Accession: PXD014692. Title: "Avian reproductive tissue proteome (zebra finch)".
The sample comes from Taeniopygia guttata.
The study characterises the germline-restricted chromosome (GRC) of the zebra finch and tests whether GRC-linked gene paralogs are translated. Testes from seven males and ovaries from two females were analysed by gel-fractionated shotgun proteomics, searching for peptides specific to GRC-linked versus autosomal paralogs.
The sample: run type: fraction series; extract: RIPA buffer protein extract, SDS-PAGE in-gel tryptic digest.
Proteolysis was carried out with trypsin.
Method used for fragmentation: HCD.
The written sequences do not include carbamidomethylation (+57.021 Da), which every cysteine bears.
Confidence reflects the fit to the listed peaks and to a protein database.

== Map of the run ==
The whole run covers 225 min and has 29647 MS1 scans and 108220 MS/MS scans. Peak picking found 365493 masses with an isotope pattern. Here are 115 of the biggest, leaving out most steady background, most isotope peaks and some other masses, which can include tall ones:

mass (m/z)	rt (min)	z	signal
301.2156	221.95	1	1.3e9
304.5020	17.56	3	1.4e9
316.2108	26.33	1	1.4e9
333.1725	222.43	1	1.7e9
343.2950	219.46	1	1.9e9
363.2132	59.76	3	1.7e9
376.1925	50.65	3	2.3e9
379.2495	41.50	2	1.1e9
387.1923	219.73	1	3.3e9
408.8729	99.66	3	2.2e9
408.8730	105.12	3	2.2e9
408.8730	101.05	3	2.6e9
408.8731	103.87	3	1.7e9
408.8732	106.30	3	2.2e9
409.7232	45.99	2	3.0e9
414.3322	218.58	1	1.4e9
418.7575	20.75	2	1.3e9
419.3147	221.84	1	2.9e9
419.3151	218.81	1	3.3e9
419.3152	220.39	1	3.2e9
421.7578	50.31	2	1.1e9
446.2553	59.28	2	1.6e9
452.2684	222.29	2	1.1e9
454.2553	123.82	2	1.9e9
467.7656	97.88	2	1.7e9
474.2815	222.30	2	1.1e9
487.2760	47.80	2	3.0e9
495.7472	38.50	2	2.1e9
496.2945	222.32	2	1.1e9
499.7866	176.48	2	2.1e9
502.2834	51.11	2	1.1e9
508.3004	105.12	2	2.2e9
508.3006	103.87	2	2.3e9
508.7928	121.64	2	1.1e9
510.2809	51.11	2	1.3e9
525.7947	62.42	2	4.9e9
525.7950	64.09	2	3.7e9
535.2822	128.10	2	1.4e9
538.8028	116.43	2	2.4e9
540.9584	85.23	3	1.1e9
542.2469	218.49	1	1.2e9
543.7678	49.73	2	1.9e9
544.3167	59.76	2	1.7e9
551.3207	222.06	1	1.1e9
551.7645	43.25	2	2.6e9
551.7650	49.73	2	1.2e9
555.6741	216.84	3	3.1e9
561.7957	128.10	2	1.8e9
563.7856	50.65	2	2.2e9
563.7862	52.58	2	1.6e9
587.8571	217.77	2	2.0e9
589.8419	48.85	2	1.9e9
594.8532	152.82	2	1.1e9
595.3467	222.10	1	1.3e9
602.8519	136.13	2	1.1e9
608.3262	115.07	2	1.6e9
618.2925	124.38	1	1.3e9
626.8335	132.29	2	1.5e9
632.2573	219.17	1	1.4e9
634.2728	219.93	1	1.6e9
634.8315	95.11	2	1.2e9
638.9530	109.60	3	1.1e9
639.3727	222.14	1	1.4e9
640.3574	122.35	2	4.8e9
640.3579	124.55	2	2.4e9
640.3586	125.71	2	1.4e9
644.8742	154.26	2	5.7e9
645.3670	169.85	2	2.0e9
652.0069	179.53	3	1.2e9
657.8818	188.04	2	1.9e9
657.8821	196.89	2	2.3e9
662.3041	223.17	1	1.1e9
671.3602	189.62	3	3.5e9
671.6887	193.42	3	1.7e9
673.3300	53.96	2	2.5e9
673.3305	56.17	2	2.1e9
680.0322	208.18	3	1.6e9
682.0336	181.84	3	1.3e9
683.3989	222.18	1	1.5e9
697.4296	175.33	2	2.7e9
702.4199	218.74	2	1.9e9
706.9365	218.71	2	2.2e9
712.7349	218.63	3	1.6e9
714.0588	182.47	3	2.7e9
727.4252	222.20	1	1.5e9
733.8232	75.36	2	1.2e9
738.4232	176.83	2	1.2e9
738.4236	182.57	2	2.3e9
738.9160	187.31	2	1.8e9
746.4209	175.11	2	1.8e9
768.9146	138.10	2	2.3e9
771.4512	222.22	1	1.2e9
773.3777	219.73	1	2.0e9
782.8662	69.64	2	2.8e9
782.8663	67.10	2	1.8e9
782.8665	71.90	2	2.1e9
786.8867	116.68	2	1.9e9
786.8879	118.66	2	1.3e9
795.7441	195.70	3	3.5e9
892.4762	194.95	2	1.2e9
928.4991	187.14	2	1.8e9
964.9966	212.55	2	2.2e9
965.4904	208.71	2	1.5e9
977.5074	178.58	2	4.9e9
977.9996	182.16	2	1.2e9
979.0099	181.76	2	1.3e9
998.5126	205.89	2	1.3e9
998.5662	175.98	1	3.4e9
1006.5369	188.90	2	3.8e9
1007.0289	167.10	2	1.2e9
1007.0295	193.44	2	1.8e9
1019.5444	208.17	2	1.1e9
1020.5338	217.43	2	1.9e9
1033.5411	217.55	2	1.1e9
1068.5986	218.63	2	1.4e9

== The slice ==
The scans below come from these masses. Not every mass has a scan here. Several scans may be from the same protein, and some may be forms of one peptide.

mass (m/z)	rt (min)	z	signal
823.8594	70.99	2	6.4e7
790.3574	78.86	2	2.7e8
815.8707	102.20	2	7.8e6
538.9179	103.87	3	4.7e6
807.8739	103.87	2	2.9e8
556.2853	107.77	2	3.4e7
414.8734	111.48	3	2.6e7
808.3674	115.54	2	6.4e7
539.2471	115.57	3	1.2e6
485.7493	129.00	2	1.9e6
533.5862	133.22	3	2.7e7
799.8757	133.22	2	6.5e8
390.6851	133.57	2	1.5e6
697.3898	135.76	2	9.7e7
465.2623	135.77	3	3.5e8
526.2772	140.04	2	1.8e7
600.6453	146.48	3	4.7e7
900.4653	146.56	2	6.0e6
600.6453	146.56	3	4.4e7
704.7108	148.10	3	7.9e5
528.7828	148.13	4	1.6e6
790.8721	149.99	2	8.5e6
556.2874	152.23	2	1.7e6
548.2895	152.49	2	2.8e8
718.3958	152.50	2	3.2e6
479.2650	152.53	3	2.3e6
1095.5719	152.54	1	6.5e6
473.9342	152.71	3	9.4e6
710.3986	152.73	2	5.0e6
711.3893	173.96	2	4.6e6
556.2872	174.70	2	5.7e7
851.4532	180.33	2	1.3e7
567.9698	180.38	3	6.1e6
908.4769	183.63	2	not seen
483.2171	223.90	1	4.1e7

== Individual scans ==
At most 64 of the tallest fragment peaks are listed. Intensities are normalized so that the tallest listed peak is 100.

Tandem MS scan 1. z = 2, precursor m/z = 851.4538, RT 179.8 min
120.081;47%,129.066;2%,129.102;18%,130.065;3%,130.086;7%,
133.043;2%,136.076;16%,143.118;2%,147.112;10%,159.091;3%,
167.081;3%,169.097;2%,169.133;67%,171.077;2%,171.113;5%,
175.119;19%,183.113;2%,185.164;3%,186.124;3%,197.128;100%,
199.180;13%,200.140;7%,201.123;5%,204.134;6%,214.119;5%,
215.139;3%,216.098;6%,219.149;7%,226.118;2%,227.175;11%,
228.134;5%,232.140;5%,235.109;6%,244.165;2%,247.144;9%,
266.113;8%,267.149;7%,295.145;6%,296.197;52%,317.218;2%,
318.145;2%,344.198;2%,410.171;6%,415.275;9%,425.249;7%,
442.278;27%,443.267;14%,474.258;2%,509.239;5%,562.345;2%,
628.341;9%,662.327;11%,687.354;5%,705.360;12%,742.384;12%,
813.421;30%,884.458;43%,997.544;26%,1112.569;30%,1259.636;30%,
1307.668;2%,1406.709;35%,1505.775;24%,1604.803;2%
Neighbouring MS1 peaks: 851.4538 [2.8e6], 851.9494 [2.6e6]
Candidate: PVVFFDIAANGEPLGR (99%)
Matched peaks:
| m/z | ion |
|---|---|
| 197.128 | b2 |
| 169.133 | a2 |
| 296.197 | b3 |
| 120.081 | F immonium |
| 884.458 | y9 |
| 1406.709 | y13 |
| 813.421 | y8 |
| 1112.569 | y11 |
| 1259.636 | y12 |
| 442.278 | y4 |
| 997.544 | y10 |
| 1505.775 | y14 |
| 175.119 | y1 |
| 443.267 | b4 |
| 705.360 | b6 |
| 742.384 | y7 |
| 247.144 | internal-VF |
| 628.341 | y6 |
| 267.149 | internal-FF-CO |
| 219.149 | internal-VF-CO |
| 410.171 | internal-FFD |
| 295.145 | internal-FF |
| 171.113 | internal-LG |
| 687.354 | b6-H2O |
| 509.239 | internal-VFFD |
| 232.140 | y2 |
| 143.118 | internal-LG-CO |

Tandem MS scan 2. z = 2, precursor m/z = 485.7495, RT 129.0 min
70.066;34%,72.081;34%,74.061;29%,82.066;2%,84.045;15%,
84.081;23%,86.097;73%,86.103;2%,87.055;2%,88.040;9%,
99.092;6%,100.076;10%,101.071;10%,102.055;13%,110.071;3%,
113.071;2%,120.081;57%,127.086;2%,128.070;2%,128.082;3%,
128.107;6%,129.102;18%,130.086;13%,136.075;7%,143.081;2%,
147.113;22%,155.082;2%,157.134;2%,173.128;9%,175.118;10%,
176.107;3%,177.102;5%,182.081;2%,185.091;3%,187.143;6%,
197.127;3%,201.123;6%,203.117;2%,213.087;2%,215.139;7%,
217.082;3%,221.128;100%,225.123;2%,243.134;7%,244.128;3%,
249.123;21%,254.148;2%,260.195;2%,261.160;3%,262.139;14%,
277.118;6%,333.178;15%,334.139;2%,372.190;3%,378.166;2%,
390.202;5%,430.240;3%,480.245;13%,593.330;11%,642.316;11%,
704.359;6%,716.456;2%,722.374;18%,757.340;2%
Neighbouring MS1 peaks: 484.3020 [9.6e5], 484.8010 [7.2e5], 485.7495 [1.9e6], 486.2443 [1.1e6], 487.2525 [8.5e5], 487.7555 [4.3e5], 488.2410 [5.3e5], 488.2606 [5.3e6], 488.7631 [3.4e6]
Candidate: TFELFADK (99%)
Matched peaks:
| m/z | ion |
|---|---|
| 221.128 | a2 |
| 86.097 | L/I immonium |
| 120.081 | F immonium |
| 74.061 | a1 |
| 84.081 | K-NH3 immonium |
| 147.113 | y1 |
| 249.123 | b2 |
| 129.102 | y1-H2O |
| 722.374 | y6 |
| 333.178 | y3 |
| 84.045 | E-H2O immonium |
| 262.139 | y2 |
| 130.086 | y1-NH3 |
| 102.055 | E immonium |
| 480.245 | y4 |
| 593.330 | y5 |
| 88.040 | D immonium |
| 215.139 | internal-EL-CO |
| 243.134 | internal-EL |
| 277.118 | internal-FE |
| 704.359 | y6-H2O |
| 390.202 | internal-FEL |
| 372.190 | internal-FEL-H2O |
| 261.160 | internal-LF |
| 244.128 | y2-H2O |
| 334.139 | internal-FAD |
| 225.123 | internal-EL-H2O |
| 378.166 | b3 |

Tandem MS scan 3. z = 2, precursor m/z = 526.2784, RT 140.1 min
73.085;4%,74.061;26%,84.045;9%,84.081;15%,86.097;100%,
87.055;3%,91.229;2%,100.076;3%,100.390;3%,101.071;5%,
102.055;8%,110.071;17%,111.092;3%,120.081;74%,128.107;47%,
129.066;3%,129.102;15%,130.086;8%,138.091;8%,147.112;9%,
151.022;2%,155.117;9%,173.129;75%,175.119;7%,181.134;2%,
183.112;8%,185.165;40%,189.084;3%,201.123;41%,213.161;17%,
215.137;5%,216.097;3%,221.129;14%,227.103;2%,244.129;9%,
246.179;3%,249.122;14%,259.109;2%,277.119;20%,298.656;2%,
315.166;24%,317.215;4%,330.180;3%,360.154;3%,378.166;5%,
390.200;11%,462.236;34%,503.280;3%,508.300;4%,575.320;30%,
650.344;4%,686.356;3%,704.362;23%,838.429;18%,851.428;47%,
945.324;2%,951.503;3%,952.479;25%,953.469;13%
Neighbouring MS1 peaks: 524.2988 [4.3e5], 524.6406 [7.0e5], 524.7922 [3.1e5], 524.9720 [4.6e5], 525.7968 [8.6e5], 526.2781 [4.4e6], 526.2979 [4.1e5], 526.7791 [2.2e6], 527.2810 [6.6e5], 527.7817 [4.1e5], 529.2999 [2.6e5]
Candidate: VTFELFAD[Dehydrated]K (90%)
Matched peaks:
| m/z | ion |
|---|---|
| 86.097 | L/I immonium |
| 173.129 | a2 |
| 120.081 | F immonium |
| 851.428 | y7 |
| 201.123 | b2 |
| 462.236 | y4 |
| 575.320 | y5 |
| 74.061 | T immonium |
| 952.479 | y8 |
| 315.166 | y3 |
| 704.362 | y6 |
| 277.119 | internal-FE |
| 129.102 | y1-H2O |
| 84.081 | K-NH3 immonium |
| 221.129 | internal-TF-CO |
| 249.122 | internal-TF |
| 390.200 | internal-FEL |
| 244.129 | y2 |
| 147.112 | y1 |
| 84.045 | E-H2O immonium |
| 102.055 | E immonium |
| 130.086 | y1-NH3 |
| 183.112 | b2-H2O |
| 378.166 | internal-TFE |
| 330.180 | b3-H2O |
| 360.154 | internal-TFE-H2O |
| 686.356 | y6-H2O |
| 259.109 | internal-FE-H2O |
| 227.103 | y2-NH3 |

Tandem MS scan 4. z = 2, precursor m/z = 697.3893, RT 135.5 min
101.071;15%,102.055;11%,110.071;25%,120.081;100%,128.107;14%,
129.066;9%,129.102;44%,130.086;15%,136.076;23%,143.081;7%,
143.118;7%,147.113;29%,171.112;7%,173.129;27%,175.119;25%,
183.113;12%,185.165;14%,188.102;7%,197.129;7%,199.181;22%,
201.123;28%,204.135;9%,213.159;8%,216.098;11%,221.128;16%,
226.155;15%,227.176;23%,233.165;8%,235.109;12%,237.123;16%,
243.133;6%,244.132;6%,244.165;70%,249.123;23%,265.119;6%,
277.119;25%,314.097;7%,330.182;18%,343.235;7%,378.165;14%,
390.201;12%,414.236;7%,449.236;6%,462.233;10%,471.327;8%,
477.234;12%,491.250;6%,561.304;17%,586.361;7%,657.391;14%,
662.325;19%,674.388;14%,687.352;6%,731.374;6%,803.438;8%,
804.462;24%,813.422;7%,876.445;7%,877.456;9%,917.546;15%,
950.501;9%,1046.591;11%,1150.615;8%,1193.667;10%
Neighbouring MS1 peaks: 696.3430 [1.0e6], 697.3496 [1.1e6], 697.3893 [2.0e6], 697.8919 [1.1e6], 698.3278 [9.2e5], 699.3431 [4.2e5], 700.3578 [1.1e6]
Against scan 3, the neutral mass is about 342.22 Da heavier. Recurring here: scan 3's b2 and y1. Moved by the same mass: that scan's y2 to 586.361 (y5 here), y3 to 657.391 (y6 here), y4 to 804.462 (y7 here), y5 to 917.546 (y8 here), y6 to 1046.591 (y9 here).
Candidate: VTFELFADKVPK (99%)
Matched peaks:
| m/z | ion |
|---|---|
| 120.081 | F immonium |
| 244.165 | y2 |
| 129.102 | y1-H2O |
| 147.113 | y1 |
| 201.123 | b2 |
| 173.129 | a2 |
| 277.119 | internal-FE |
| 804.462 | y7 |
| 249.123 | internal-TF |
| 330.182 | b3-H2O |
| 221.128 | internal-TF-CO |
| 130.086 | y1-NH3 |
| 226.155 | y2-H2O |
| 917.546 | y8 |
| 657.391 | y6 |
| 378.165 | internal-TFE |
| 183.113 | b2-H2O |
| 477.234 | b4 |
| 390.201 | internal-FEL |
| 1046.591 | y9 |
| 102.055 | E immonium |
| 462.233 | internal-FADK |
| 1193.667 | y10 |
| 1150.615 | b10 |
| 471.327 | y4 |
| 414.236 | internal-ADKV |
| 343.235 | y3 |
| 197.129 | internal-VP |
| 586.361 | y5 |
| 244.132 | internal-DK |
| 491.250 | internal-TFEL |
| 449.236 | a4 |
| 243.133 | internal-EL |

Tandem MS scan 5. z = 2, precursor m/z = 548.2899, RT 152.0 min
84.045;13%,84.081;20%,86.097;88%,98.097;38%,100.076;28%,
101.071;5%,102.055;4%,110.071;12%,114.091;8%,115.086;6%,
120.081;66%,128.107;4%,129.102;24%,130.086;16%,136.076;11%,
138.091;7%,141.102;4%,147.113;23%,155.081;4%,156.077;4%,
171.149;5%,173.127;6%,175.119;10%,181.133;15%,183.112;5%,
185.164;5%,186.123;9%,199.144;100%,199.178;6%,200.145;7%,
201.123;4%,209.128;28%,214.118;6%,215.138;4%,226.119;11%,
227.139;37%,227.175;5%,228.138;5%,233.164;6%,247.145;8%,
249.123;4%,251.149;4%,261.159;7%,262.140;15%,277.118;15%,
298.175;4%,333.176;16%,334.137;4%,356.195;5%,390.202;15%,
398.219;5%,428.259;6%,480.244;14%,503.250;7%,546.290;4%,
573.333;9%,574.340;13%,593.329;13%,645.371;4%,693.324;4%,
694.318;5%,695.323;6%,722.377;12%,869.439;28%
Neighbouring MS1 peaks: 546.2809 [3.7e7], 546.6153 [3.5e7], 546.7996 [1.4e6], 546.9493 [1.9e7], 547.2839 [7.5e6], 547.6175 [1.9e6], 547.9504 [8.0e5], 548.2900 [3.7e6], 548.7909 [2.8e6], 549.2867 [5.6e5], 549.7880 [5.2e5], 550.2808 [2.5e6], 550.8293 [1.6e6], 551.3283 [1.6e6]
Against scan 2, this peptide measures about 125.08 Da heavier. Shared peaks include that scan's y1, y2, y3, y4, y5 and y6. Shifted by that mass: that scan's b3 to 503.250 (b4 here).
Candidate: [Delta:H(2)C(2)]-VTFELFADK (85%)
Matched peaks:
| m/z | ion |
|---|---|
| 199.144 | a2 |
| 86.097 | L/I immonium |
| 120.081 | F immonium |
| 98.097 | a1 |
| 227.139 | b2 |
| 869.439 | y7 |
| 209.128 | b2-H2O |
| 129.102 | y1-H2O |
| 147.113 | y1 |
| 84.081 | K-NH3 immonium |
| 333.176 | y3 |
| 130.086 | y1-NH3 |
| 277.118 | internal-FE |
| 262.140 | y2 |
| 390.202 | internal-FEL |
| 480.244 | y4 |
| 84.045 | E-H2O immonium |
| 593.329 | y5 |
| 722.377 | y6 |
| 261.159 | internal-LF |
| 503.250 | b4 |
| 233.164 | internal-LF-CO |
| 356.195 | b3-H2O |
| 334.137 | internal-FAD |
| 102.055 | E immonium |
| 249.123 | internal-TF |

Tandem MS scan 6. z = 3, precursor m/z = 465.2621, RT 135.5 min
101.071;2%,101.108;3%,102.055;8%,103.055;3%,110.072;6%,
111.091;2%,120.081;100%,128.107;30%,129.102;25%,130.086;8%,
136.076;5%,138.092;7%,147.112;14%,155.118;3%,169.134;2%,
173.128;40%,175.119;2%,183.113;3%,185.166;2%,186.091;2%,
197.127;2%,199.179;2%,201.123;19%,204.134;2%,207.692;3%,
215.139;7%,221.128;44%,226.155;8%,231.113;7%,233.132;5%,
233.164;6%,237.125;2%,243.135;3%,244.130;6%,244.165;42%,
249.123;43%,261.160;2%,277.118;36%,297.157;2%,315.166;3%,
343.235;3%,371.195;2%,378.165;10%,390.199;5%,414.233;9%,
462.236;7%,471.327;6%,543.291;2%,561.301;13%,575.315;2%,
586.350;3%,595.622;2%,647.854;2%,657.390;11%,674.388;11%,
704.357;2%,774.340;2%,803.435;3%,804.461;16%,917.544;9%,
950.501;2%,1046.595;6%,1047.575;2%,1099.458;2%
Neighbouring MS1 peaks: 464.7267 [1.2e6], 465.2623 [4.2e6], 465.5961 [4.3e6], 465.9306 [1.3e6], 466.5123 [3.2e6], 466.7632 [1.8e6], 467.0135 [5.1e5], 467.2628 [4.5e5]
Same neutral mass as scan 4, at another charge and at about the same time. Recurring here: that scan's y2, y3, y4, y5, y6, y7, y8 and y9.
Candidate: VTFELFADKVPK (99%)
Matched peaks:
| m/z | ion |
|---|---|
| 120.081 | F immonium |
| 221.128 | internal-TF-CO |
| 249.123 | internal-TF |
| 244.165 | y2 |
| 173.128 | a2 |
| 277.118 | internal-FE |
| 129.102 | y1-H2O |
| 201.123 | b2 |
| 804.461 | y7 |
| 147.112 | y1 |
| 657.390 | y6 |
| 378.165 | internal-TFE |
| 414.233 | internal-ADKV |
| 917.544 | y8 |
| 130.086 | y1-NH3 |
| 102.055 | E immonium |
| 226.155 | y2-H2O |
| 462.236 | internal-FADK |
| 231.113 | internal-TF-H2O |
| 215.139 | internal-EL-CO |
| 1046.595 | y9 |
| 233.164 | internal-LF-CO |
| 471.327 | y4 |
| 244.130 | internal-DK |
| 390.199 | internal-FEL |
| 343.235 | y3 |
| 315.166 | internal-ADK |
| 183.113 | b2-H2O |
| 243.135 | internal-EL |
| 586.350 | y5 |
| 101.108 | K immonium |
| 197.127 | internal-VP |
| 169.134 | internal-VP-CO |
| 647.854 | y11²⁺ |
| 261.160 | internal-LF |

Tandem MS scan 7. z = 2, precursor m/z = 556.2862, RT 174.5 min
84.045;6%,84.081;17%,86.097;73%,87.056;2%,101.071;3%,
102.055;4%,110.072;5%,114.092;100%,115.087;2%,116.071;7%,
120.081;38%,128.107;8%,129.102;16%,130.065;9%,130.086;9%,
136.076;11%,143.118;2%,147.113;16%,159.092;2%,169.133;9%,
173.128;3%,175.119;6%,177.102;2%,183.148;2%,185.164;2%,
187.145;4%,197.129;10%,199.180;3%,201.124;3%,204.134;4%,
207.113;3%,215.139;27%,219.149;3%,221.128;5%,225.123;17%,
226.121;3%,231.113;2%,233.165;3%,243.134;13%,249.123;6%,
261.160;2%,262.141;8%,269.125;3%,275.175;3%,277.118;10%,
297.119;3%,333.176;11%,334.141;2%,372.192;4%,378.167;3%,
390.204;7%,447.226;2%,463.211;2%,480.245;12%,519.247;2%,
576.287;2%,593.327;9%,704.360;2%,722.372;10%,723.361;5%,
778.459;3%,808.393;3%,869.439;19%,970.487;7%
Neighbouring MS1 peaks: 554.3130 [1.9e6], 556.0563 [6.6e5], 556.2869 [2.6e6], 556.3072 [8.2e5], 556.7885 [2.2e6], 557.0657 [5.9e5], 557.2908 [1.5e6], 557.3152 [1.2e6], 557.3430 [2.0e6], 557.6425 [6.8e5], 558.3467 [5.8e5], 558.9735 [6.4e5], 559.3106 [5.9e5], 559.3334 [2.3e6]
Compared with scan 5, this peptide measures about 15.99 Da heavier. Shared peaks include scan 5's y1, y2, y3, y4, y5, y6 and y7. Shifted by that mass: scan 5's b2 to 243.134, b4 to 519.247.
Candidate: [Acetyl]-VTFELFADK (90%)
Matched peaks:
| m/z | ion |
|---|---|
| 114.092 | a1 |
| 86.097 | L/I immonium |
| 120.081 | F immonium |
| 215.139 | a2 |
| 869.439 | y7 |
| 225.123 | b2-H2O |
| 84.081 | K-NH3 immonium |
| 129.102 | y1-H2O |
| 147.113 | y1 |
| 243.134 | b2 |
| 480.245 | y4 |
| 333.176 | y3 |
| 277.118 | internal-FE |
| 722.372 | y6 |
| 130.086 | y1-NH3 |
| 593.327 | y5 |
| 262.141 | y2 |
| 970.487 | y8 |
| 390.204 | b3 |
| 84.045 | E-H2O immonium |
| 249.123 | internal-TF |
| 221.128 | internal-TF-CO |
| 372.192 | b3-H2O |
| 102.055 | E immonium |
| 233.165 | internal-LF-CO |
| 378.167 | internal-TFE |
| 261.160 | internal-LF |
| 447.226 | internal-LFAD |
| 704.360 | y6-H2O |
| 519.247 | b4 |
| 334.141 | internal-FAD |
| 231.113 | internal-TF-H2O |

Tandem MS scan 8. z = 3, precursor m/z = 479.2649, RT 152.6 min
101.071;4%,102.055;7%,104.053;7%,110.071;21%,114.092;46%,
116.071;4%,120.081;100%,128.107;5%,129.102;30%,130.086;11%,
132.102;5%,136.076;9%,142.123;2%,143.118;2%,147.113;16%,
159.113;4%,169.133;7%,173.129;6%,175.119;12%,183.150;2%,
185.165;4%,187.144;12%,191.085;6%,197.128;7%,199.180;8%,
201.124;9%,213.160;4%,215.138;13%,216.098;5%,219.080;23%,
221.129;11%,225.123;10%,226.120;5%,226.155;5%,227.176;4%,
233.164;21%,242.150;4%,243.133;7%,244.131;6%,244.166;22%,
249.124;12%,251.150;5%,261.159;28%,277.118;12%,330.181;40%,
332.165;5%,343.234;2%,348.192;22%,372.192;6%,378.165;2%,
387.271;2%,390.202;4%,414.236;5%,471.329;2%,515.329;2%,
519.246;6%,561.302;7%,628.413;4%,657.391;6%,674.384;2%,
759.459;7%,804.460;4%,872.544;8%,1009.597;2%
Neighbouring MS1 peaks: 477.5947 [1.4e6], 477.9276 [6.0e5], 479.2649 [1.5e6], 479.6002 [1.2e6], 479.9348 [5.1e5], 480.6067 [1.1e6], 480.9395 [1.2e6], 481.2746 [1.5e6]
Relative to scan 6, this peptide measures about 42.01 Da heavier. Shared peaks include scan 6's y1, y2, y3, y4, y6 and y7. Shifted by that mass: that scan's b2 to 243.133.
Candidate: [Acetyl]-VTFELFADKVPK (85%)
Matched peaks:
| m/z | ion |
|---|---|
| 120.081 | F immonium |
| 114.092 | a1 |
| 129.102 | y1-H2O |
| 244.166 | y2 |
| 147.113 | y1 |
| 215.138 | a2 |
| 130.086 | y1-NH3 |
| 225.123 | b2-H2O |
| 243.133 | b2 |
| 102.055 | E immonium |
| 372.192 | b3-H2O |
| 519.246 | b4 |
| 657.391 | y6 |
| 414.236 | internal-ADKV |
| 226.155 | y2-H2O |
| 804.460 | y7 |
| 390.202 | b3 |
| 378.165 | internal-TFE |
| 343.234 | y3 |
| 471.329 | y4 |

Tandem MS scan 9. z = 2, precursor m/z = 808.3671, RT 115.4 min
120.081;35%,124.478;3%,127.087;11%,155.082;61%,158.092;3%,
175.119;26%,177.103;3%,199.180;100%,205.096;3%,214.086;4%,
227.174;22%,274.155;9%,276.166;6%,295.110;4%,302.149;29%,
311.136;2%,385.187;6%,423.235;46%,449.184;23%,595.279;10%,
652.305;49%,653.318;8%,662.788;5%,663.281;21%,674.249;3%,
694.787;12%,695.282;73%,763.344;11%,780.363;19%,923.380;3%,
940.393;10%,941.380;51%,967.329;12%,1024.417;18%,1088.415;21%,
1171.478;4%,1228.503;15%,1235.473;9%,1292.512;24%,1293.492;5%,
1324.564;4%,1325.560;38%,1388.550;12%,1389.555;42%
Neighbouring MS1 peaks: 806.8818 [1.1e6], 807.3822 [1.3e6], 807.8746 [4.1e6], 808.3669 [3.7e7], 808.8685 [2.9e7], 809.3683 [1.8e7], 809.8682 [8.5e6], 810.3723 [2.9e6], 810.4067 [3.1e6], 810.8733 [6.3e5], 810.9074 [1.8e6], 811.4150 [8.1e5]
Candidate: IIPGFM[Oxidation]CQ[Deamidated]GGDFTR (99%)
Matched peaks:
| m/z | ion |
|---|---|
| 199.180 | a2 |
| 695.282 | y12²⁺ |
| 155.082 | internal-PG |
| 941.380 | y8 |
| 652.305 | y6 |
| 423.235 | y3 |
| 1389.555 | y12 |
| 1325.560 | y12-CH4SO |
| 120.081 | F immonium |
| 302.149 | internal-PGF |
| 175.119 | y1 |
| 1292.512 | y11 |
| 449.184 | internal-PGFM[Oxidation] |
| 227.174 | b2 |
| 1088.415 | y9 |
| 663.281 | y12-CH4SO²⁺ |
| 1024.417 | y9-CH4SO |
| 1228.503 | y11-CH4SO |
| 763.344 | y7-H2O |
| 127.087 | internal-PG-CO |
| 595.279 | y5 |
| 1235.473 | y10 |
| 276.166 | y2 |
| 295.110 | internal-FM[Oxidation] |
| 1171.478 | y10-CH4SO |
| 205.096 | internal-GF |
| 177.103 | internal-GF-CO |
| 158.092 | y1-NH3 |

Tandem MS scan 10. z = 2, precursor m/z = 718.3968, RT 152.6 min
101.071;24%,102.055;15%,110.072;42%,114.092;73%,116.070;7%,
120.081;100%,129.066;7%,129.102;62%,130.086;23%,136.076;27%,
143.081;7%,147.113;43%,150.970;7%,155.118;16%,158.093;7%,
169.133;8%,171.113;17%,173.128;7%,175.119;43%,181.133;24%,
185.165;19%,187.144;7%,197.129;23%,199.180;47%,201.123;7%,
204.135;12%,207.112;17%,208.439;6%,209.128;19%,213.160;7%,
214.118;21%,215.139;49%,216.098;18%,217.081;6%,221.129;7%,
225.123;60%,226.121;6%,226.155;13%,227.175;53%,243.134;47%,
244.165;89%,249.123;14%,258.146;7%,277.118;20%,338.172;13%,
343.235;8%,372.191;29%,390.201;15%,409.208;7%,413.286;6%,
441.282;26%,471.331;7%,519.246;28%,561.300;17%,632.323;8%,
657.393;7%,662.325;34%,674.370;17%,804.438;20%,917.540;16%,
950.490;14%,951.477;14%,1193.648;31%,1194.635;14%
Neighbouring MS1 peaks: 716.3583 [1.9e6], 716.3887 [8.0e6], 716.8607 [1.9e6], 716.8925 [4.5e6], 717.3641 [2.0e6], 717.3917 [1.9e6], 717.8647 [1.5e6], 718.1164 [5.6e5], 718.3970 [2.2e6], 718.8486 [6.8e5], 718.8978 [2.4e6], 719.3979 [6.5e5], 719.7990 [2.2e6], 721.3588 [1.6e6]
The same neutral mass as scan 8, in a different charge state and at about the same time. Shared peaks include that scan's b2, b3, b4, y1, y2, y3, y4 and y6.
Candidate: [Acetyl]-VTFELFADKVPK (85%)
Matched peaks:
| m/z | ion |
|---|---|
| 120.081 | F immonium |
| 244.165 | y2 |
| 114.092 | a1 |
| 129.102 | y1-H2O |
| 225.123 | b2-H2O |
| 215.139 | a2 |
| 243.134 | b2 |
| 147.113 | y1 |
| 1193.648 | y10 |
| 372.191 | b3-H2O |
| 519.246 | b4 |
| 197.129 | internal-VP |
| 130.086 | y1-NH3 |
| 277.118 | internal-FE |
| 917.540 | y8 |
| 390.201 | b3 |
| 102.055 | E immonium |
| 249.123 | internal-TF |
| 226.155 | y2-H2O |
| 169.133 | internal-VP-CO |
| 632.323 | b5 |
| 343.235 | y3 |
| 657.393 | y6 |
| 471.331 | y4 |
| 221.129 | internal-TF-CO |

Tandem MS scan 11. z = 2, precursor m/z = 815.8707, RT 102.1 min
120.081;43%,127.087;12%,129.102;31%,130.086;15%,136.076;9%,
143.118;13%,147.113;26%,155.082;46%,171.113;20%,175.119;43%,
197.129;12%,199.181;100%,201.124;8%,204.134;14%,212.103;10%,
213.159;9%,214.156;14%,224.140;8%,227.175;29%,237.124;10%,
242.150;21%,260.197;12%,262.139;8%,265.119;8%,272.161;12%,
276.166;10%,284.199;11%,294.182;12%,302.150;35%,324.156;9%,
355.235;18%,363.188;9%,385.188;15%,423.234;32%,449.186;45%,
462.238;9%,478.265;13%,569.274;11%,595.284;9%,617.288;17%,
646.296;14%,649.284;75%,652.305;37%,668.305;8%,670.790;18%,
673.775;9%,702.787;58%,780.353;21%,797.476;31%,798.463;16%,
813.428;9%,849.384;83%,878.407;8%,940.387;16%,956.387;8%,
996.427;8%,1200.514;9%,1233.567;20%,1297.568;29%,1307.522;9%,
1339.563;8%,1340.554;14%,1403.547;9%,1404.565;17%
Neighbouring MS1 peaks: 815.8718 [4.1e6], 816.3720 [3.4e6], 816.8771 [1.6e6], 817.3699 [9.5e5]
Compared with scan 9, this peptide measures about 15.01 Da heavier. Recurring here: scan 9's b2, y1, y2, y3, y5 and y6. Moved by the same mass, divided by the ion's charge: that scan's y11 to 1307.522, y12 to 1404.565, y12²⁺ to 702.787.
Candidate: IIPGFM[Dioxidation]CQGGDFTR (90%)
Matched peaks:
| m/z | ion |
|---|---|
| 199.181 | a2 |
| 702.787 | y12²⁺ |
| 175.119 | y1 |
| 120.081 | F immonium |
| 652.305 | y6 |
| 302.150 | internal-PGF |
| 423.234 | y3 |
| 227.175 | b2 |
| 1404.565 | y12 |
| 940.387 | y8 |
| 276.166 | y2 |
| 595.284 | y5 |
| 1307.522 | y11 |

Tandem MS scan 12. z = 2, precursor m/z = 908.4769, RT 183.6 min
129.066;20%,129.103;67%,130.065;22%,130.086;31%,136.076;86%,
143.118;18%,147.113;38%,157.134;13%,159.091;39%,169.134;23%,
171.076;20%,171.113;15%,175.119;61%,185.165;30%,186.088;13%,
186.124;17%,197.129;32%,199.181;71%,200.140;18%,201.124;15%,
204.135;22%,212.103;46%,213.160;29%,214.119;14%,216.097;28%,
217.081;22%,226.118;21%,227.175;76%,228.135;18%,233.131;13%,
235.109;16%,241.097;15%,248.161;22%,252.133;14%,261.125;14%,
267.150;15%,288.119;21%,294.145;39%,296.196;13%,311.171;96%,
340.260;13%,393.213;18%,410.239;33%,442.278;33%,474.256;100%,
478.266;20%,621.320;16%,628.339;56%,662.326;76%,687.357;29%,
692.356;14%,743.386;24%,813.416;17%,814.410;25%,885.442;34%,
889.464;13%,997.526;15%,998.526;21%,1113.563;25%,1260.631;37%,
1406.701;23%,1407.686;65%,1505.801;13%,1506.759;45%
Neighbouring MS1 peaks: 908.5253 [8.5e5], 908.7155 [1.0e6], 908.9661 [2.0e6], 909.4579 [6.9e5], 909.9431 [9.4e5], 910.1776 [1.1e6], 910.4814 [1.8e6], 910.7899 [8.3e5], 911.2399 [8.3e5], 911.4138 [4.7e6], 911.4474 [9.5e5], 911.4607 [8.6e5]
Against scan 1, the neutral mass is about 114.05 Da heavier. Shared peaks include scan 1's y1, y4, y6, y8, y10 and y13. Shifted by that mass: that scan's b2 to 311.171 (b3 here), b3 to 410.239 (b4 here).
Candidate: NPVVFFDIAANGEPLGR (99%)
Matched peaks:
| m/z | ion |
|---|---|
| 311.171 | b3 |
| 175.119 | y1 |
| 628.339 | y6 |
| 212.103 | b2 |
| 294.145 | b3-NH3 |
| 442.278 | y4 |
| 410.239 | b4 |
| 687.357 | b6-NH3 |
| 1406.701 | y13 |
| 393.213 | b4-NH3 |
| 813.416 | y8 |
| 621.320 | y12-H2O²⁺ |
| 997.526 | y10 |
| 296.196 | internal-PVV |

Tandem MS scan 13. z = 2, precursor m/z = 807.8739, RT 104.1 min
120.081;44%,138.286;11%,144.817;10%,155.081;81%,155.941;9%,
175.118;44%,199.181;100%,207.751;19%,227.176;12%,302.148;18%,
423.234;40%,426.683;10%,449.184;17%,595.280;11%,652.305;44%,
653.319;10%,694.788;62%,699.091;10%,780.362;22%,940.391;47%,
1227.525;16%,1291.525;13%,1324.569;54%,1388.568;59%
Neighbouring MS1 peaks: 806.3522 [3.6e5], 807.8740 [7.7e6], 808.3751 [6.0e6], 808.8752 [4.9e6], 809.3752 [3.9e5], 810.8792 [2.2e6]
Compared with scan 9, the neutral mass is about 0.99 Da lighter. The peaks in common include that scan's b2, y1, y3, y5 and y6. Moved by the same mass, divided by the ion's charge: that scan's y8 to 940.391, y11 to 1291.525, y12 to 1388.568, y12²⁺ to 694.788.
Candidate: IIPGFM[Oxidation]CQGGDFTR (99%)
Matched peaks:
| m/z | ion |
|---|---|
| 199.181 | a2 |
| 155.081 | internal-PG |
| 694.788 | y12²⁺ |
| 1388.568 | y12 |
| 1324.569 | y12-CH4SO |
| 940.391 | y8 |
| 652.305 | y6 |
| 175.118 | y1 |
| 120.081 | F immonium |
| 423.234 | y3 |
| 780.362 | y7 |
| 302.148 | internal-PGF |
| 449.184 | internal-PGFM[Oxidation] |
| 1227.525 | y11-CH4SO |
| 1291.525 | y11 |
| 227.176 | b2 |
| 595.280 | y5 |

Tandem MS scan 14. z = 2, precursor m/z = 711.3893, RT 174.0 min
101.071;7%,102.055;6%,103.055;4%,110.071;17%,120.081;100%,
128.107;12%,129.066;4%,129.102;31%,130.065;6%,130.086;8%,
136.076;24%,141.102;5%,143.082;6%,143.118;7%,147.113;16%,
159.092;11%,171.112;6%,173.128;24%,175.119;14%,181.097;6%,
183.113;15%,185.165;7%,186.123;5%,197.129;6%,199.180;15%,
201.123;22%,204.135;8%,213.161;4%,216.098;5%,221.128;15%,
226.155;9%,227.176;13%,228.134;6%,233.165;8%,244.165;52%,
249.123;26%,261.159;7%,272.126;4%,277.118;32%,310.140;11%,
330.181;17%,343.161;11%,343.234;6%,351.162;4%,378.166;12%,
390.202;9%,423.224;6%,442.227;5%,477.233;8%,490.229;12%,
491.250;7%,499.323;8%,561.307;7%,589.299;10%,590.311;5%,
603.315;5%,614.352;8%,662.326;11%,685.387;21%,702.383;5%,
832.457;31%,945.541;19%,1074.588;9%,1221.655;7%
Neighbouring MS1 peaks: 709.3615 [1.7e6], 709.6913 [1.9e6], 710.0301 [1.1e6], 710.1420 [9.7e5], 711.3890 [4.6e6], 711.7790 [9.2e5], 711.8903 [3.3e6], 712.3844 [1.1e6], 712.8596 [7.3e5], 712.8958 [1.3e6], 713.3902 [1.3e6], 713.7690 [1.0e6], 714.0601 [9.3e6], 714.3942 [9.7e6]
Compared with scan 6, the neutral mass is about 28.00 Da heavier. The peaks in common include scan 6's b2, y1, y2 and y3. Moved by the same mass: that scan's y4 to 499.323, y5 to 614.352, y6 to 685.387, y7 to 832.457, y8 to 945.541.
Candidate: VTFELFADK[Formyl]VPK (90%)
Matched peaks:
| m/z | ion |
|---|---|
| 120.081 | F immonium |
| 244.165 | y2 |
| 277.118 | internal-FE |
| 832.457 | y7 |
| 129.102 | y1-H2O |
| 249.123 | internal-TF |
| 173.128 | a2 |
| 201.123 | b2 |
| 685.387 | y6 |
| 945.541 | y8 |
| 330.181 | b3-H2O |
| 147.113 | y1 |
| 183.113 | b2-H2O |
| 221.128 | internal-TF-CO |
| 378.166 | internal-TFE |
| 490.229 | internal-FADK[Formyl] |
| 343.161 | internal-ADK[Formyl] |
| 390.202 | internal-FEL |
| 1074.588 | y9 |
| 226.155 | y2-H2O |
| 614.352 | y5 |
| 130.086 | y1-NH3 |
| 499.323 | y4 |
| 233.165 | internal-LF-CO |
| 477.233 | b4 |
| 261.159 | internal-LF |
| 1221.655 | y10 |
| 491.250 | internal-TFEL |
| 102.055 | E immonium |
| 197.129 | internal-VP |
| 343.234 | y3 |
| 442.227 | internal-ADK[Formyl]V |
| 702.383 | precursor-H2O²⁺ |
| 272.126 | internal-DK[Formyl] |

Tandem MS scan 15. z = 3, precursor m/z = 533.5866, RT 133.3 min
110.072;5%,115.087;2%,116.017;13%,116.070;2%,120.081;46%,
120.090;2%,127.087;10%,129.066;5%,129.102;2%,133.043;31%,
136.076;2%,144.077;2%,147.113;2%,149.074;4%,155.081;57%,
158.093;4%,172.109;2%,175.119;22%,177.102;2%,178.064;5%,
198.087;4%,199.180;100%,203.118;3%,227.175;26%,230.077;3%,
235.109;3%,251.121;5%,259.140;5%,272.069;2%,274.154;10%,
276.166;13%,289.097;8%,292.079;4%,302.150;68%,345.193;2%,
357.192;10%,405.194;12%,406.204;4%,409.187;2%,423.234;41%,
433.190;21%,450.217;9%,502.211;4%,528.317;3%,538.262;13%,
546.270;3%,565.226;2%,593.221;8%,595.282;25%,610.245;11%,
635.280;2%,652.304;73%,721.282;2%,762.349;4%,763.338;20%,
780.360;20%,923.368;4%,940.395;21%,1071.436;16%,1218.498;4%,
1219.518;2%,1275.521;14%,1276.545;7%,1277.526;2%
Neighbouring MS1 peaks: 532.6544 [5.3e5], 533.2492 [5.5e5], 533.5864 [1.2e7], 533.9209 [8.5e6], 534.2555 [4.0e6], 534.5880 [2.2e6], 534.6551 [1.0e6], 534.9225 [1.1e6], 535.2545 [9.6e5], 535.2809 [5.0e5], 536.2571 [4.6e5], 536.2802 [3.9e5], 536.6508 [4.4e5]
Compared with scan 13, the neutral mass is about 16.00 Da lighter. Shared peaks include that scan's b2, y1, y3, y5, y6, y7 and y8. Shifted by that mass: that scan's y11 to 1275.521.
Candidate: IIPGFMCQGGDFTR (99%)
Matched peaks:
| m/z | ion |
|---|---|
| 199.180 | a2 |
| 652.304 | y6 |
| 302.150 | internal-PGF |
| 155.081 | internal-PG |
| 120.081 | F immonium |
| 423.234 | y3 |
| 133.043 | C(cam) immonium |
| 227.175 | b2 |
| 595.282 | y5 |
| 175.119 | y1 |
| 940.395 | y8 |
| 433.190 | internal-PGFM |
| 763.338 | y7-NH3 |
| 780.360 | y7 |
| 1071.436 | y9 |
| 1275.521 | y11 |
| 276.166 | y2 |
| 538.262 | y4 |
| 127.087 | internal-PG-CO |
| 289.097 | internal-CQ |
| 593.221 | internal-PGFMC |
| 259.140 | y2-NH3 |
| 1218.498 | y10 |
| 158.093 | y1-NH3 |
| 762.349 | y7-H2O |
| 923.368 | y8-NH3 |
| 292.079 | internal-MC |
| 406.204 | y3-NH3 |
| 230.077 | internal-GGD |
| 528.317 | b5 |
| 203.118 | y3-H2O²⁺ |
| 635.280 | y6-NH3 |
| 721.282 | internal-PGFMCQ |

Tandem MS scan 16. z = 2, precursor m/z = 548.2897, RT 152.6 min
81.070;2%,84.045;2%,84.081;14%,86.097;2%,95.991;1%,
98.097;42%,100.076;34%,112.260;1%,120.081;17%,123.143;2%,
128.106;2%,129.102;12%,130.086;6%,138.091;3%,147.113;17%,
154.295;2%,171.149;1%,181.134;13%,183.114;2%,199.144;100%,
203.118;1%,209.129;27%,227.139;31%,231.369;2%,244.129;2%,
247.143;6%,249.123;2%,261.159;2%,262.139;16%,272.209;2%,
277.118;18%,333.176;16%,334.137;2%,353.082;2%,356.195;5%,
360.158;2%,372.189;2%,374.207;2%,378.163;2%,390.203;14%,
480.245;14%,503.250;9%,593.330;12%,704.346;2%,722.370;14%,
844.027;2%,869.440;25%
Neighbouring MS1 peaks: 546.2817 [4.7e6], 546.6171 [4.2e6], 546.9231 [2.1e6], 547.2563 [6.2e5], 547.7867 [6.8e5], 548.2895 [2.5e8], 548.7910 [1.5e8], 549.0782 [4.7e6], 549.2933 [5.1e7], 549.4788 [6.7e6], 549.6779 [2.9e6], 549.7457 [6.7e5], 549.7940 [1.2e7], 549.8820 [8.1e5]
Same precursor as scan 5. The peaks in common include that scan's b4, y1, y2, y3, y4, y5, y6 and y7.
Candidate: [Delta:H(2)C(2)]-VTFELFADK (85%)
Matched peaks:
| m/z | ion |
|---|---|
| 199.144 | a2 |
| 98.097 | a1 |
| 227.139 | b2 |
| 209.129 | b2-H2O |
| 869.440 | y7 |
| 277.118 | internal-FE |
| 120.081 | F immonium |
| 147.113 | y1 |
| 333.176 | y3 |
| 262.139 | y2 |
| 390.203 | internal-FEL |
| 480.245 | y4 |
| 722.370 | y6 |
| 84.081 | K-NH3 immonium |
| 129.102 | y1-H2O |
| 593.330 | y5 |
| 503.250 | b4 |
| 130.086 | y1-NH3 |
| 356.195 | b3-H2O |
| 84.045 | E-H2O immonium |
| 334.137 | internal-FAD |
| 244.129 | y2-H2O |
| 261.159 | internal-LF |
| 249.123 | internal-TF |
| 374.207 | b3 |
| 86.097 | L/I immonium |
| 378.163 | internal-TFE |
| 372.189 | internal-FEL-H2O |
| 360.158 | internal-TFE-H2O |

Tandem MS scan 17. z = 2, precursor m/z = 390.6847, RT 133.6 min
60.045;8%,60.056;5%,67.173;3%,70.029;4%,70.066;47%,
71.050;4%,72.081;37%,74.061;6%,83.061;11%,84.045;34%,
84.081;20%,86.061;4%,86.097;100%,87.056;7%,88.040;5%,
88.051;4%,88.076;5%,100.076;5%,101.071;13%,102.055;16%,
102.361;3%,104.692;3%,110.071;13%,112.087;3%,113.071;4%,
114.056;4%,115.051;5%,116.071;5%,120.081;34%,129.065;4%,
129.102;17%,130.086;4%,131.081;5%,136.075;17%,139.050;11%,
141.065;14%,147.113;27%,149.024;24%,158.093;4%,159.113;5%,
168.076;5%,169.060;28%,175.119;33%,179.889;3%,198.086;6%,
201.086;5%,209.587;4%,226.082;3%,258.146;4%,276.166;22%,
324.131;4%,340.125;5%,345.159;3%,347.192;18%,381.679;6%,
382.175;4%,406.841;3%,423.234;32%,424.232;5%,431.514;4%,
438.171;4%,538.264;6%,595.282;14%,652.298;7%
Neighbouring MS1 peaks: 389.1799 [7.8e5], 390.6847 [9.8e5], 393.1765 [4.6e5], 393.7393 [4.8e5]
Relative to scan 15, the neutral mass is about 818.38 Da lighter. Recurring here: scan 15's y1, y2, y3, y4, y5 and y6.
Candidate: QGGDFTR (99%)
Matched peaks:
| m/z | ion |
|---|---|
| 120.081 | F immonium |
| 84.045 | Q-NH3 immonium |
| 175.119 | y1 |
| 423.234 | y3 |
| 169.060 | b2-NH3 |
| 276.166 | y2 |
| 595.282 | y5 |
| 101.071 | a1 |
| 652.298 | y6 |
| 381.679 | precursor-H2O²⁺ |
| 74.061 | T immonium |
| 538.264 | y4 |
| 340.125 | b4-H2O |
| 88.040 | D immonium |
| 168.076 | b2-H2O |
| 382.175 | precursor-NH3²⁺ |
| 158.093 | a2 |
| 112.087 | R-NH3 immonium |
| 226.082 | b3-NH3 |

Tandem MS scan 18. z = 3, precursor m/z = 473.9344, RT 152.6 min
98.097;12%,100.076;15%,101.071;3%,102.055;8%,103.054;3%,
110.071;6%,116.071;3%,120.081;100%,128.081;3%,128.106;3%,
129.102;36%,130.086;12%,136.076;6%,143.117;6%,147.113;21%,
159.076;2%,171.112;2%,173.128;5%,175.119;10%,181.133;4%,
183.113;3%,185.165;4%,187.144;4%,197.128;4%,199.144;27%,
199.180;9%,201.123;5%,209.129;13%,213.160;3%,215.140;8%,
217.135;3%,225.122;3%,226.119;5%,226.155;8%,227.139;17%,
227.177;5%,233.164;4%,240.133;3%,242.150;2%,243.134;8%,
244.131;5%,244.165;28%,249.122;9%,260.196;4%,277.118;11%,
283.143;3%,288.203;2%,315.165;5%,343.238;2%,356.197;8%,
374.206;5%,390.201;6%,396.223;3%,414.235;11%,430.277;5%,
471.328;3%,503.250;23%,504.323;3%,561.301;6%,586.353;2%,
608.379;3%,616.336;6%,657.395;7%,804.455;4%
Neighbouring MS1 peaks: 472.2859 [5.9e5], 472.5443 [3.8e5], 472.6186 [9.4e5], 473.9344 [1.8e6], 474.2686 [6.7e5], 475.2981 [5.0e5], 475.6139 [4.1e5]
Relative to scan 6, the neutral mass is about 26.02 Da heavier. Shared peaks include scan 6's y1, y2, y3, y4, y5, y6 and y7. Shifted by that mass: scan 6's b2 to 227.139.
Candidate: [Delta:H(2)C(2)]-VTFELFADKVPK (90%)
Matched peaks:
| m/z | ion |
|---|---|
| 120.081 | F immonium |
| 129.102 | y1-H2O |
| 244.165 | y2 |
| 199.144 | a2 |
| 503.250 | b4 |
| 147.113 | y1 |
| 227.139 | b2 |
| 209.129 | b2-H2O |
| 130.086 | y1-NH3 |
| 98.097 | a1 |
| 414.235 | internal-ADKV |
| 277.118 | internal-FE |
| 249.122 | internal-TF |
| 243.134 | internal-EL |
| 356.197 | b3-H2O |
| 102.055 | E immonium |
| 215.140 | internal-EL-CO |
| 226.155 | y2-H2O |
| 657.395 | y6 |
| 390.201 | internal-FEL |
| 616.336 | b5 |
| 244.131 | internal-DK |
| 374.206 | b3 |
| 315.165 | internal-ADK |
| 804.455 | y7 |
| 197.128 | internal-VP |
| 471.328 | y4 |
| 225.122 | internal-EL-H2O |
| 343.238 | y3 |
| 586.353 | y5 |

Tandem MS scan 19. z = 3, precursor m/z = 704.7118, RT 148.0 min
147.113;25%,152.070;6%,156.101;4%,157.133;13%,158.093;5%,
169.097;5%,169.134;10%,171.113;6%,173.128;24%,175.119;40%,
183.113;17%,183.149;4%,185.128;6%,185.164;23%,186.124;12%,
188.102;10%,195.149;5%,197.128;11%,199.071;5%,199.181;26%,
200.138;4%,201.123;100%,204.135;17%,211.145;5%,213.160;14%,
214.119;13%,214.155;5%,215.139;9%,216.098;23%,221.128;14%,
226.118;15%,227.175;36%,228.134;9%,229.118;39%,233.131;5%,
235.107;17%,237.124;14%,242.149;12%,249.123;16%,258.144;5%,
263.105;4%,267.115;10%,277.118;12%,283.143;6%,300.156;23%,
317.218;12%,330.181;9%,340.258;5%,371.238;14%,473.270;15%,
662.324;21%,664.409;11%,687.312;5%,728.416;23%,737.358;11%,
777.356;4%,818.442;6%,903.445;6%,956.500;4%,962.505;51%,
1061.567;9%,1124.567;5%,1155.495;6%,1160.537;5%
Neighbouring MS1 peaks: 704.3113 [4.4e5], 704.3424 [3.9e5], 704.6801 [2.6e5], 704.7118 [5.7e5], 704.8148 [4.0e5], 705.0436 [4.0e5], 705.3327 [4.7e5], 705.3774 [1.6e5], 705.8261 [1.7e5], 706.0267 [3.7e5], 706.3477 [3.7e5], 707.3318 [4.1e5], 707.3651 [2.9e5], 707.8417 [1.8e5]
Relative to scan 6, the neutral mass is about 718.35 Da heavier. Recurring here: that scan's b2. Moved by the same mass: that scan's y2 to 962.505 (y8 here), y3 to 1061.567 (y9 here).
Candidate: VTFELFADKVPKTAENFR (90%)
Matched peaks:
| m/z | ion |
|---|---|
| 201.123 | b2 |
| 962.505 | y8 |
| 175.119 | y1 |
| 173.128 | a2 |
| 183.113 | b2-H2O |
| 737.358 | y6 |
| 1061.567 | y9 |
| 330.181 | b3-H2O |
| 283.143 | y4²⁺ |
| 818.442 | y14²⁺ |
| 158.093 | y1-NH3 |
| 956.500 | y16²⁺ |

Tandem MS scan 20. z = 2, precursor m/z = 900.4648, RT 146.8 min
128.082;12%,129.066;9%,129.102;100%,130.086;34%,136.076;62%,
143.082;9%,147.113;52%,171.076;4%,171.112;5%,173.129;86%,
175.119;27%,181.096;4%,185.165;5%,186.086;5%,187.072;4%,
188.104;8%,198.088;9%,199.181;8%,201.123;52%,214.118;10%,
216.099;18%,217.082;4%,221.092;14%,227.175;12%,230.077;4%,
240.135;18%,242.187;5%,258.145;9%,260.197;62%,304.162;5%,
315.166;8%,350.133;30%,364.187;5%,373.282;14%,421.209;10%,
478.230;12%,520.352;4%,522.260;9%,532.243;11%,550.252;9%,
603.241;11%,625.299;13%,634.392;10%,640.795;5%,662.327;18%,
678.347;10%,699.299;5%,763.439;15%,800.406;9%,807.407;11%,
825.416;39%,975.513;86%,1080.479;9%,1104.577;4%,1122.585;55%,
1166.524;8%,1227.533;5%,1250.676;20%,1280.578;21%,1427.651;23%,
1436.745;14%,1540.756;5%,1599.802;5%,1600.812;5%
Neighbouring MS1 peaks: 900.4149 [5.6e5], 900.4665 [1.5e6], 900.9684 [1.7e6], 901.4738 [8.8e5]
Candidate: SIYGEKFPDENFILK (99%)
Matched peaks:
| m/z | ion |
|---|---|
| 129.102 | y1-H2O |
| 173.129 | a2 |
| 975.513 | y8 |
| 136.076 | Y immonium |
| 260.197 | y2 |
| 1122.585 | y9 |
| 201.123 | b2 |
| 147.113 | y1 |
| 825.416 | b7 |
| 130.086 | y1-NH3 |
| 350.133 | internal-YGE |
| 1427.651 | b12 |
| 1280.578 | b11 |
| 1250.676 | y10 |
| 240.135 | internal-EK-H2O |
| 763.439 | y6 |
| 1436.745 | y12 |
| 221.092 | internal-YG |
| 373.282 | y3 |
| 227.175 | internal-IL |
| 478.230 | internal-YGEK |
| 603.241 | internal-PDENF |
| 807.407 | b7-H2O |
| 532.243 | b5-H2O |
| 678.347 | b6 |
| 421.209 | b4 |
| 634.392 | y5 |
| 522.260 | a5 |
| 258.145 | internal-EK |
| 800.406 | y13²⁺ |
| 550.252 | b5 |
| 315.166 | internal-GEK |
| 199.181 | internal-IL-CO |
| 364.187 | b3 |
| 1600.812 | y13 iso1 |
| 242.187 | y2-H2O |
| 1599.802 | y13 |
| 640.795 | b11²⁺ |
| 1104.577 | y9-H2O |
| 187.072 | internal-GE |
| 520.352 | y4 |

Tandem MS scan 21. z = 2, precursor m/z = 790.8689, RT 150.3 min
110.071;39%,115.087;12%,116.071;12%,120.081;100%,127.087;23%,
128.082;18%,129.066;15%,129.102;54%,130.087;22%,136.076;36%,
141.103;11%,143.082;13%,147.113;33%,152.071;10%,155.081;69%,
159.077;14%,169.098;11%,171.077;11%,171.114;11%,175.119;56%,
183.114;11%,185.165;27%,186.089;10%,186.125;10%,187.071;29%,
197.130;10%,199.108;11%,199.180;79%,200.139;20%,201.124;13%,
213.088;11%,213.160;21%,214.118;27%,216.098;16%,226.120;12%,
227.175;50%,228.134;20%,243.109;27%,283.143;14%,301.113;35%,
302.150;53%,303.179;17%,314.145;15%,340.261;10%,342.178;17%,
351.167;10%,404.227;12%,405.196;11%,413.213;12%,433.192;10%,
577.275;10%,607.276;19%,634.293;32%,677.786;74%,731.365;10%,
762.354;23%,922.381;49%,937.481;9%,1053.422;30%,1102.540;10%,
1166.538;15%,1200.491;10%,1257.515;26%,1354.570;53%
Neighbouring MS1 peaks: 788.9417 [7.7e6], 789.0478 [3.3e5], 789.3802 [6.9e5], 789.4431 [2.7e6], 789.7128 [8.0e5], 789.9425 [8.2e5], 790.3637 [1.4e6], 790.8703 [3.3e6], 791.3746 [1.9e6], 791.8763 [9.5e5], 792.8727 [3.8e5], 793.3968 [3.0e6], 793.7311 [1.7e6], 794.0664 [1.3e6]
Against scan 15, the neutral mass is about 18.01 Da lighter. Recurring here: scan 15's b2 and y1. Moved by the same mass: that scan's y5 to 577.275, y6 to 634.293, y7 to 762.354, y8 to 922.381, y9 to 1053.422.
Candidate: IIPGFMCQGGD[Dehydrated]FTR (55%); or IIPGFMCQGGDFT[Dehydrated]R (30%)
Same sequence; the site is what is uncertain.
Matched peaks, taking the likeliest candidate:
| m/z | ion |
|---|---|
| 120.081 | F immonium |
| 199.180 | a2 |
| 677.786 | y12²⁺ |
| 175.119 | y1 |
| 302.150 | internal-PGF |
| 1354.570 | y12 |
| 227.175 | b2 |
| 922.381 | y8 |
| 634.293 | y6 |
| 1053.422 | y9 |
| 243.109 | internal-QGG |
| 1257.515 | y11 |
| 762.354 | y7 |
| 577.275 | y5 |
| 433.192 | internal-PGFM |
| 1200.491 | y10 |

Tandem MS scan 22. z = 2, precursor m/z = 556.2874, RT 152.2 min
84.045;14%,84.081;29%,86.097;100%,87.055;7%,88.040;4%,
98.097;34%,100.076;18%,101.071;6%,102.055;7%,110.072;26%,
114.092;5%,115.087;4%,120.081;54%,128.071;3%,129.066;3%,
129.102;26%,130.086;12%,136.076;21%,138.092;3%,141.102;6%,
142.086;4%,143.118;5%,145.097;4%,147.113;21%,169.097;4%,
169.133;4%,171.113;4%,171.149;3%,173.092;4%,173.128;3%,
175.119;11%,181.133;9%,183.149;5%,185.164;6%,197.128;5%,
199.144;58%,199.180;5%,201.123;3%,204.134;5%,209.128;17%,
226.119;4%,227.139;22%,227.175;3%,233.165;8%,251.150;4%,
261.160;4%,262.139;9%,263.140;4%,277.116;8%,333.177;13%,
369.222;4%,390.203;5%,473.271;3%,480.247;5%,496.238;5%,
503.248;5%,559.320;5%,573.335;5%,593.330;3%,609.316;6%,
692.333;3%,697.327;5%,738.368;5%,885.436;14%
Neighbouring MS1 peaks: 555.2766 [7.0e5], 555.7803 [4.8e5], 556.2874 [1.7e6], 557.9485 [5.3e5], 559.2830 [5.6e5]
Same precursor as scan 7, but 22 min earlier. Recurring here: that scan's b3, y1, y2, y3, y4 and y5.
Candidate: [Acetyl]-VTFELFADK (70%)
Matched peaks:
| m/z | ion |
|---|---|
| 86.097 | L/I immonium |
| 120.081 | F immonium |
| 84.081 | K-NH3 immonium |
| 129.102 | y1-H2O |
| 147.113 | y1 |
| 84.045 | E-H2O immonium |
| 333.177 | y3 |
| 130.086 | y1-NH3 |
| 262.139 | y2 |
| 102.055 | E immonium |
| 114.092 | a1 |
| 480.247 | y4 |
| 390.203 | b3 |
| 88.040 | D immonium |
| 142.086 | b1 |
| 593.330 | y5 |

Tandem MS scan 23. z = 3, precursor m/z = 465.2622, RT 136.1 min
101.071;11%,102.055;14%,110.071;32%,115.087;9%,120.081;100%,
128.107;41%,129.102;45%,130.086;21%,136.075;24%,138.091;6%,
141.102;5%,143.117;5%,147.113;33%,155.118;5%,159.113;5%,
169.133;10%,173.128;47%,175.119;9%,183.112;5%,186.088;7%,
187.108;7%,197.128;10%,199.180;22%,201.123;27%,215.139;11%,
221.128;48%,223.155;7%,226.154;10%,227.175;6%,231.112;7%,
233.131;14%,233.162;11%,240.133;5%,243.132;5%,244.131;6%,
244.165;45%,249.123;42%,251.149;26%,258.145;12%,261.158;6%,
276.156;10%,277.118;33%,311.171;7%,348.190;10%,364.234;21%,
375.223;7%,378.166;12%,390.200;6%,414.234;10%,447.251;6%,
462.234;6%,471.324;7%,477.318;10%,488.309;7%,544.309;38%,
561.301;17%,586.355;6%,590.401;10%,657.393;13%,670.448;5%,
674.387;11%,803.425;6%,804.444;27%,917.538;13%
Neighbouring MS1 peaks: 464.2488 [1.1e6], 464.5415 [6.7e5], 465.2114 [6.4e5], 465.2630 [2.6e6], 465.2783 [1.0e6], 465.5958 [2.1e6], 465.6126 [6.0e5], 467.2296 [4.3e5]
Same precursor as scan 6. Recurring here: that scan's b2, y1, y2, y4, y5, y6 and y8.
Candidate: VTFELFADKVPK (99%)
Matched peaks:
| m/z | ion |
|---|---|
| 120.081 | F immonium |
| 173.128 | a2 |
| 129.102 | y1-H2O |
| 244.165 | y2 |
| 147.113 | y1 |
| 201.123 | b2 |
| 130.086 | y1-NH3 |
| 102.055 | E immonium |
| 657.393 | y6 |
| 917.538 | y8 |
| 378.166 | internal-TFE |
| 226.154 | y2-H2O |
| 414.234 | internal-ADKV |
| 348.190 | b3 |
| 471.324 | y4 |
| 390.200 | internal-FEL |
| 586.355 | y5 |
| 462.234 | internal-FADK |
| 183.112 | b2-H2O |

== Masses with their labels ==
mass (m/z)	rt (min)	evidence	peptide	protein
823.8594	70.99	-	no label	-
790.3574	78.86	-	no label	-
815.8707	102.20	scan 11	IIPGFM[Dioxidation]CQGGDFTR	PPIA
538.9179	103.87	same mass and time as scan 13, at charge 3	IIPGFM[Oxidation]CQGGDFTR	PPIA
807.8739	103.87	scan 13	IIPGFM[Oxidation]CQGGDFTR	PPIA
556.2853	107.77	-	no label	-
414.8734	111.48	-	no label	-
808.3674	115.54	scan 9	IIPGFM[Oxidation]CQ[Deamidated]GGDFTR	PPIA
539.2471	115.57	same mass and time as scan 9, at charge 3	IIPGFM[Oxidation]CQ[Deamidated]GGDFTR	PPIA
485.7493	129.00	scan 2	TFELFADK	PPIA
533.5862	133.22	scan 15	IIPGFMCQGGDFTR	PPIA
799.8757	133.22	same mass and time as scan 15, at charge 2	IIPGFMCQGGDFTR	PPIA
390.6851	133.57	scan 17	QGGDFTR	PPIA
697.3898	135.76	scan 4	VTFELFADKVPK	PPIA
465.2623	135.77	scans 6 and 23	VTFELFADKVPK	PPIA
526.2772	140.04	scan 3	VTFELFAD[Dehydrated]K	PPIA
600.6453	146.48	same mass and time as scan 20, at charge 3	SIYGEKFPDENFILK	PPIA
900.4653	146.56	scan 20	SIYGEKFPDENFILK	PPIA
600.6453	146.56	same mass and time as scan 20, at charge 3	SIYGEKFPDENFILK	PPIA
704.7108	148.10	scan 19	VTFELFADKVPKTAENFR	PPIA
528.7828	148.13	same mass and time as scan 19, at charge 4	VTFELFADKVPKTAENFR	PPIA
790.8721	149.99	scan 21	IIPGFMCQGGD[Dehydrated]FTR (site uncertain)	PPIA
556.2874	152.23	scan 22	[Acetyl]-VTFELFADK (uncertain)	PPIA, if the peptide is right
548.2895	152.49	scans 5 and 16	[Delta:H(2)C(2)]-VTFELFADK	PPIA
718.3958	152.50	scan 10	[Acetyl]-VTFELFADKVPK	PPIA
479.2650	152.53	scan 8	[Acetyl]-VTFELFADKVPK	PPIA
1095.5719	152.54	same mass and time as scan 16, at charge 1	[Delta:H(2)C(2)]-VTFELFADK	PPIA
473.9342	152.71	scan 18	[Delta:H(2)C(2)]-VTFELFADKVPK	PPIA
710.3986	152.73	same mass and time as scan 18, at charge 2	[Delta:H(2)C(2)]-VTFELFADKVPK	PPIA
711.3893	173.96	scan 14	VTFELFADK[Formyl]VPK	PPIA
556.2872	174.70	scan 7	[Acetyl]-VTFELFADK	PPIA
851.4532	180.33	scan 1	PVVFFDIAANGEPLGR	PPIA
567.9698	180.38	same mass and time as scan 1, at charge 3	PVVFFDIAANGEPLGR	PPIA
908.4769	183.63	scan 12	NPVVFFDIAANGEPLGR	PPIA
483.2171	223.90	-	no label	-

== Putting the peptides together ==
- Scans 1, 2, 3, 4, 5, 6, 7, 8, 9, 10, 11, 12, 13, 14, 15, 16, 17, 18, 19, 20, 21 and 23: 9 peptides of Peptidyl-prolyl cis-trans isomerase (PPIA, B5G3G8). These scans cover residues 21-55, 74-87 and 95-109 of its 183 residues. Scan 22 may belong here too.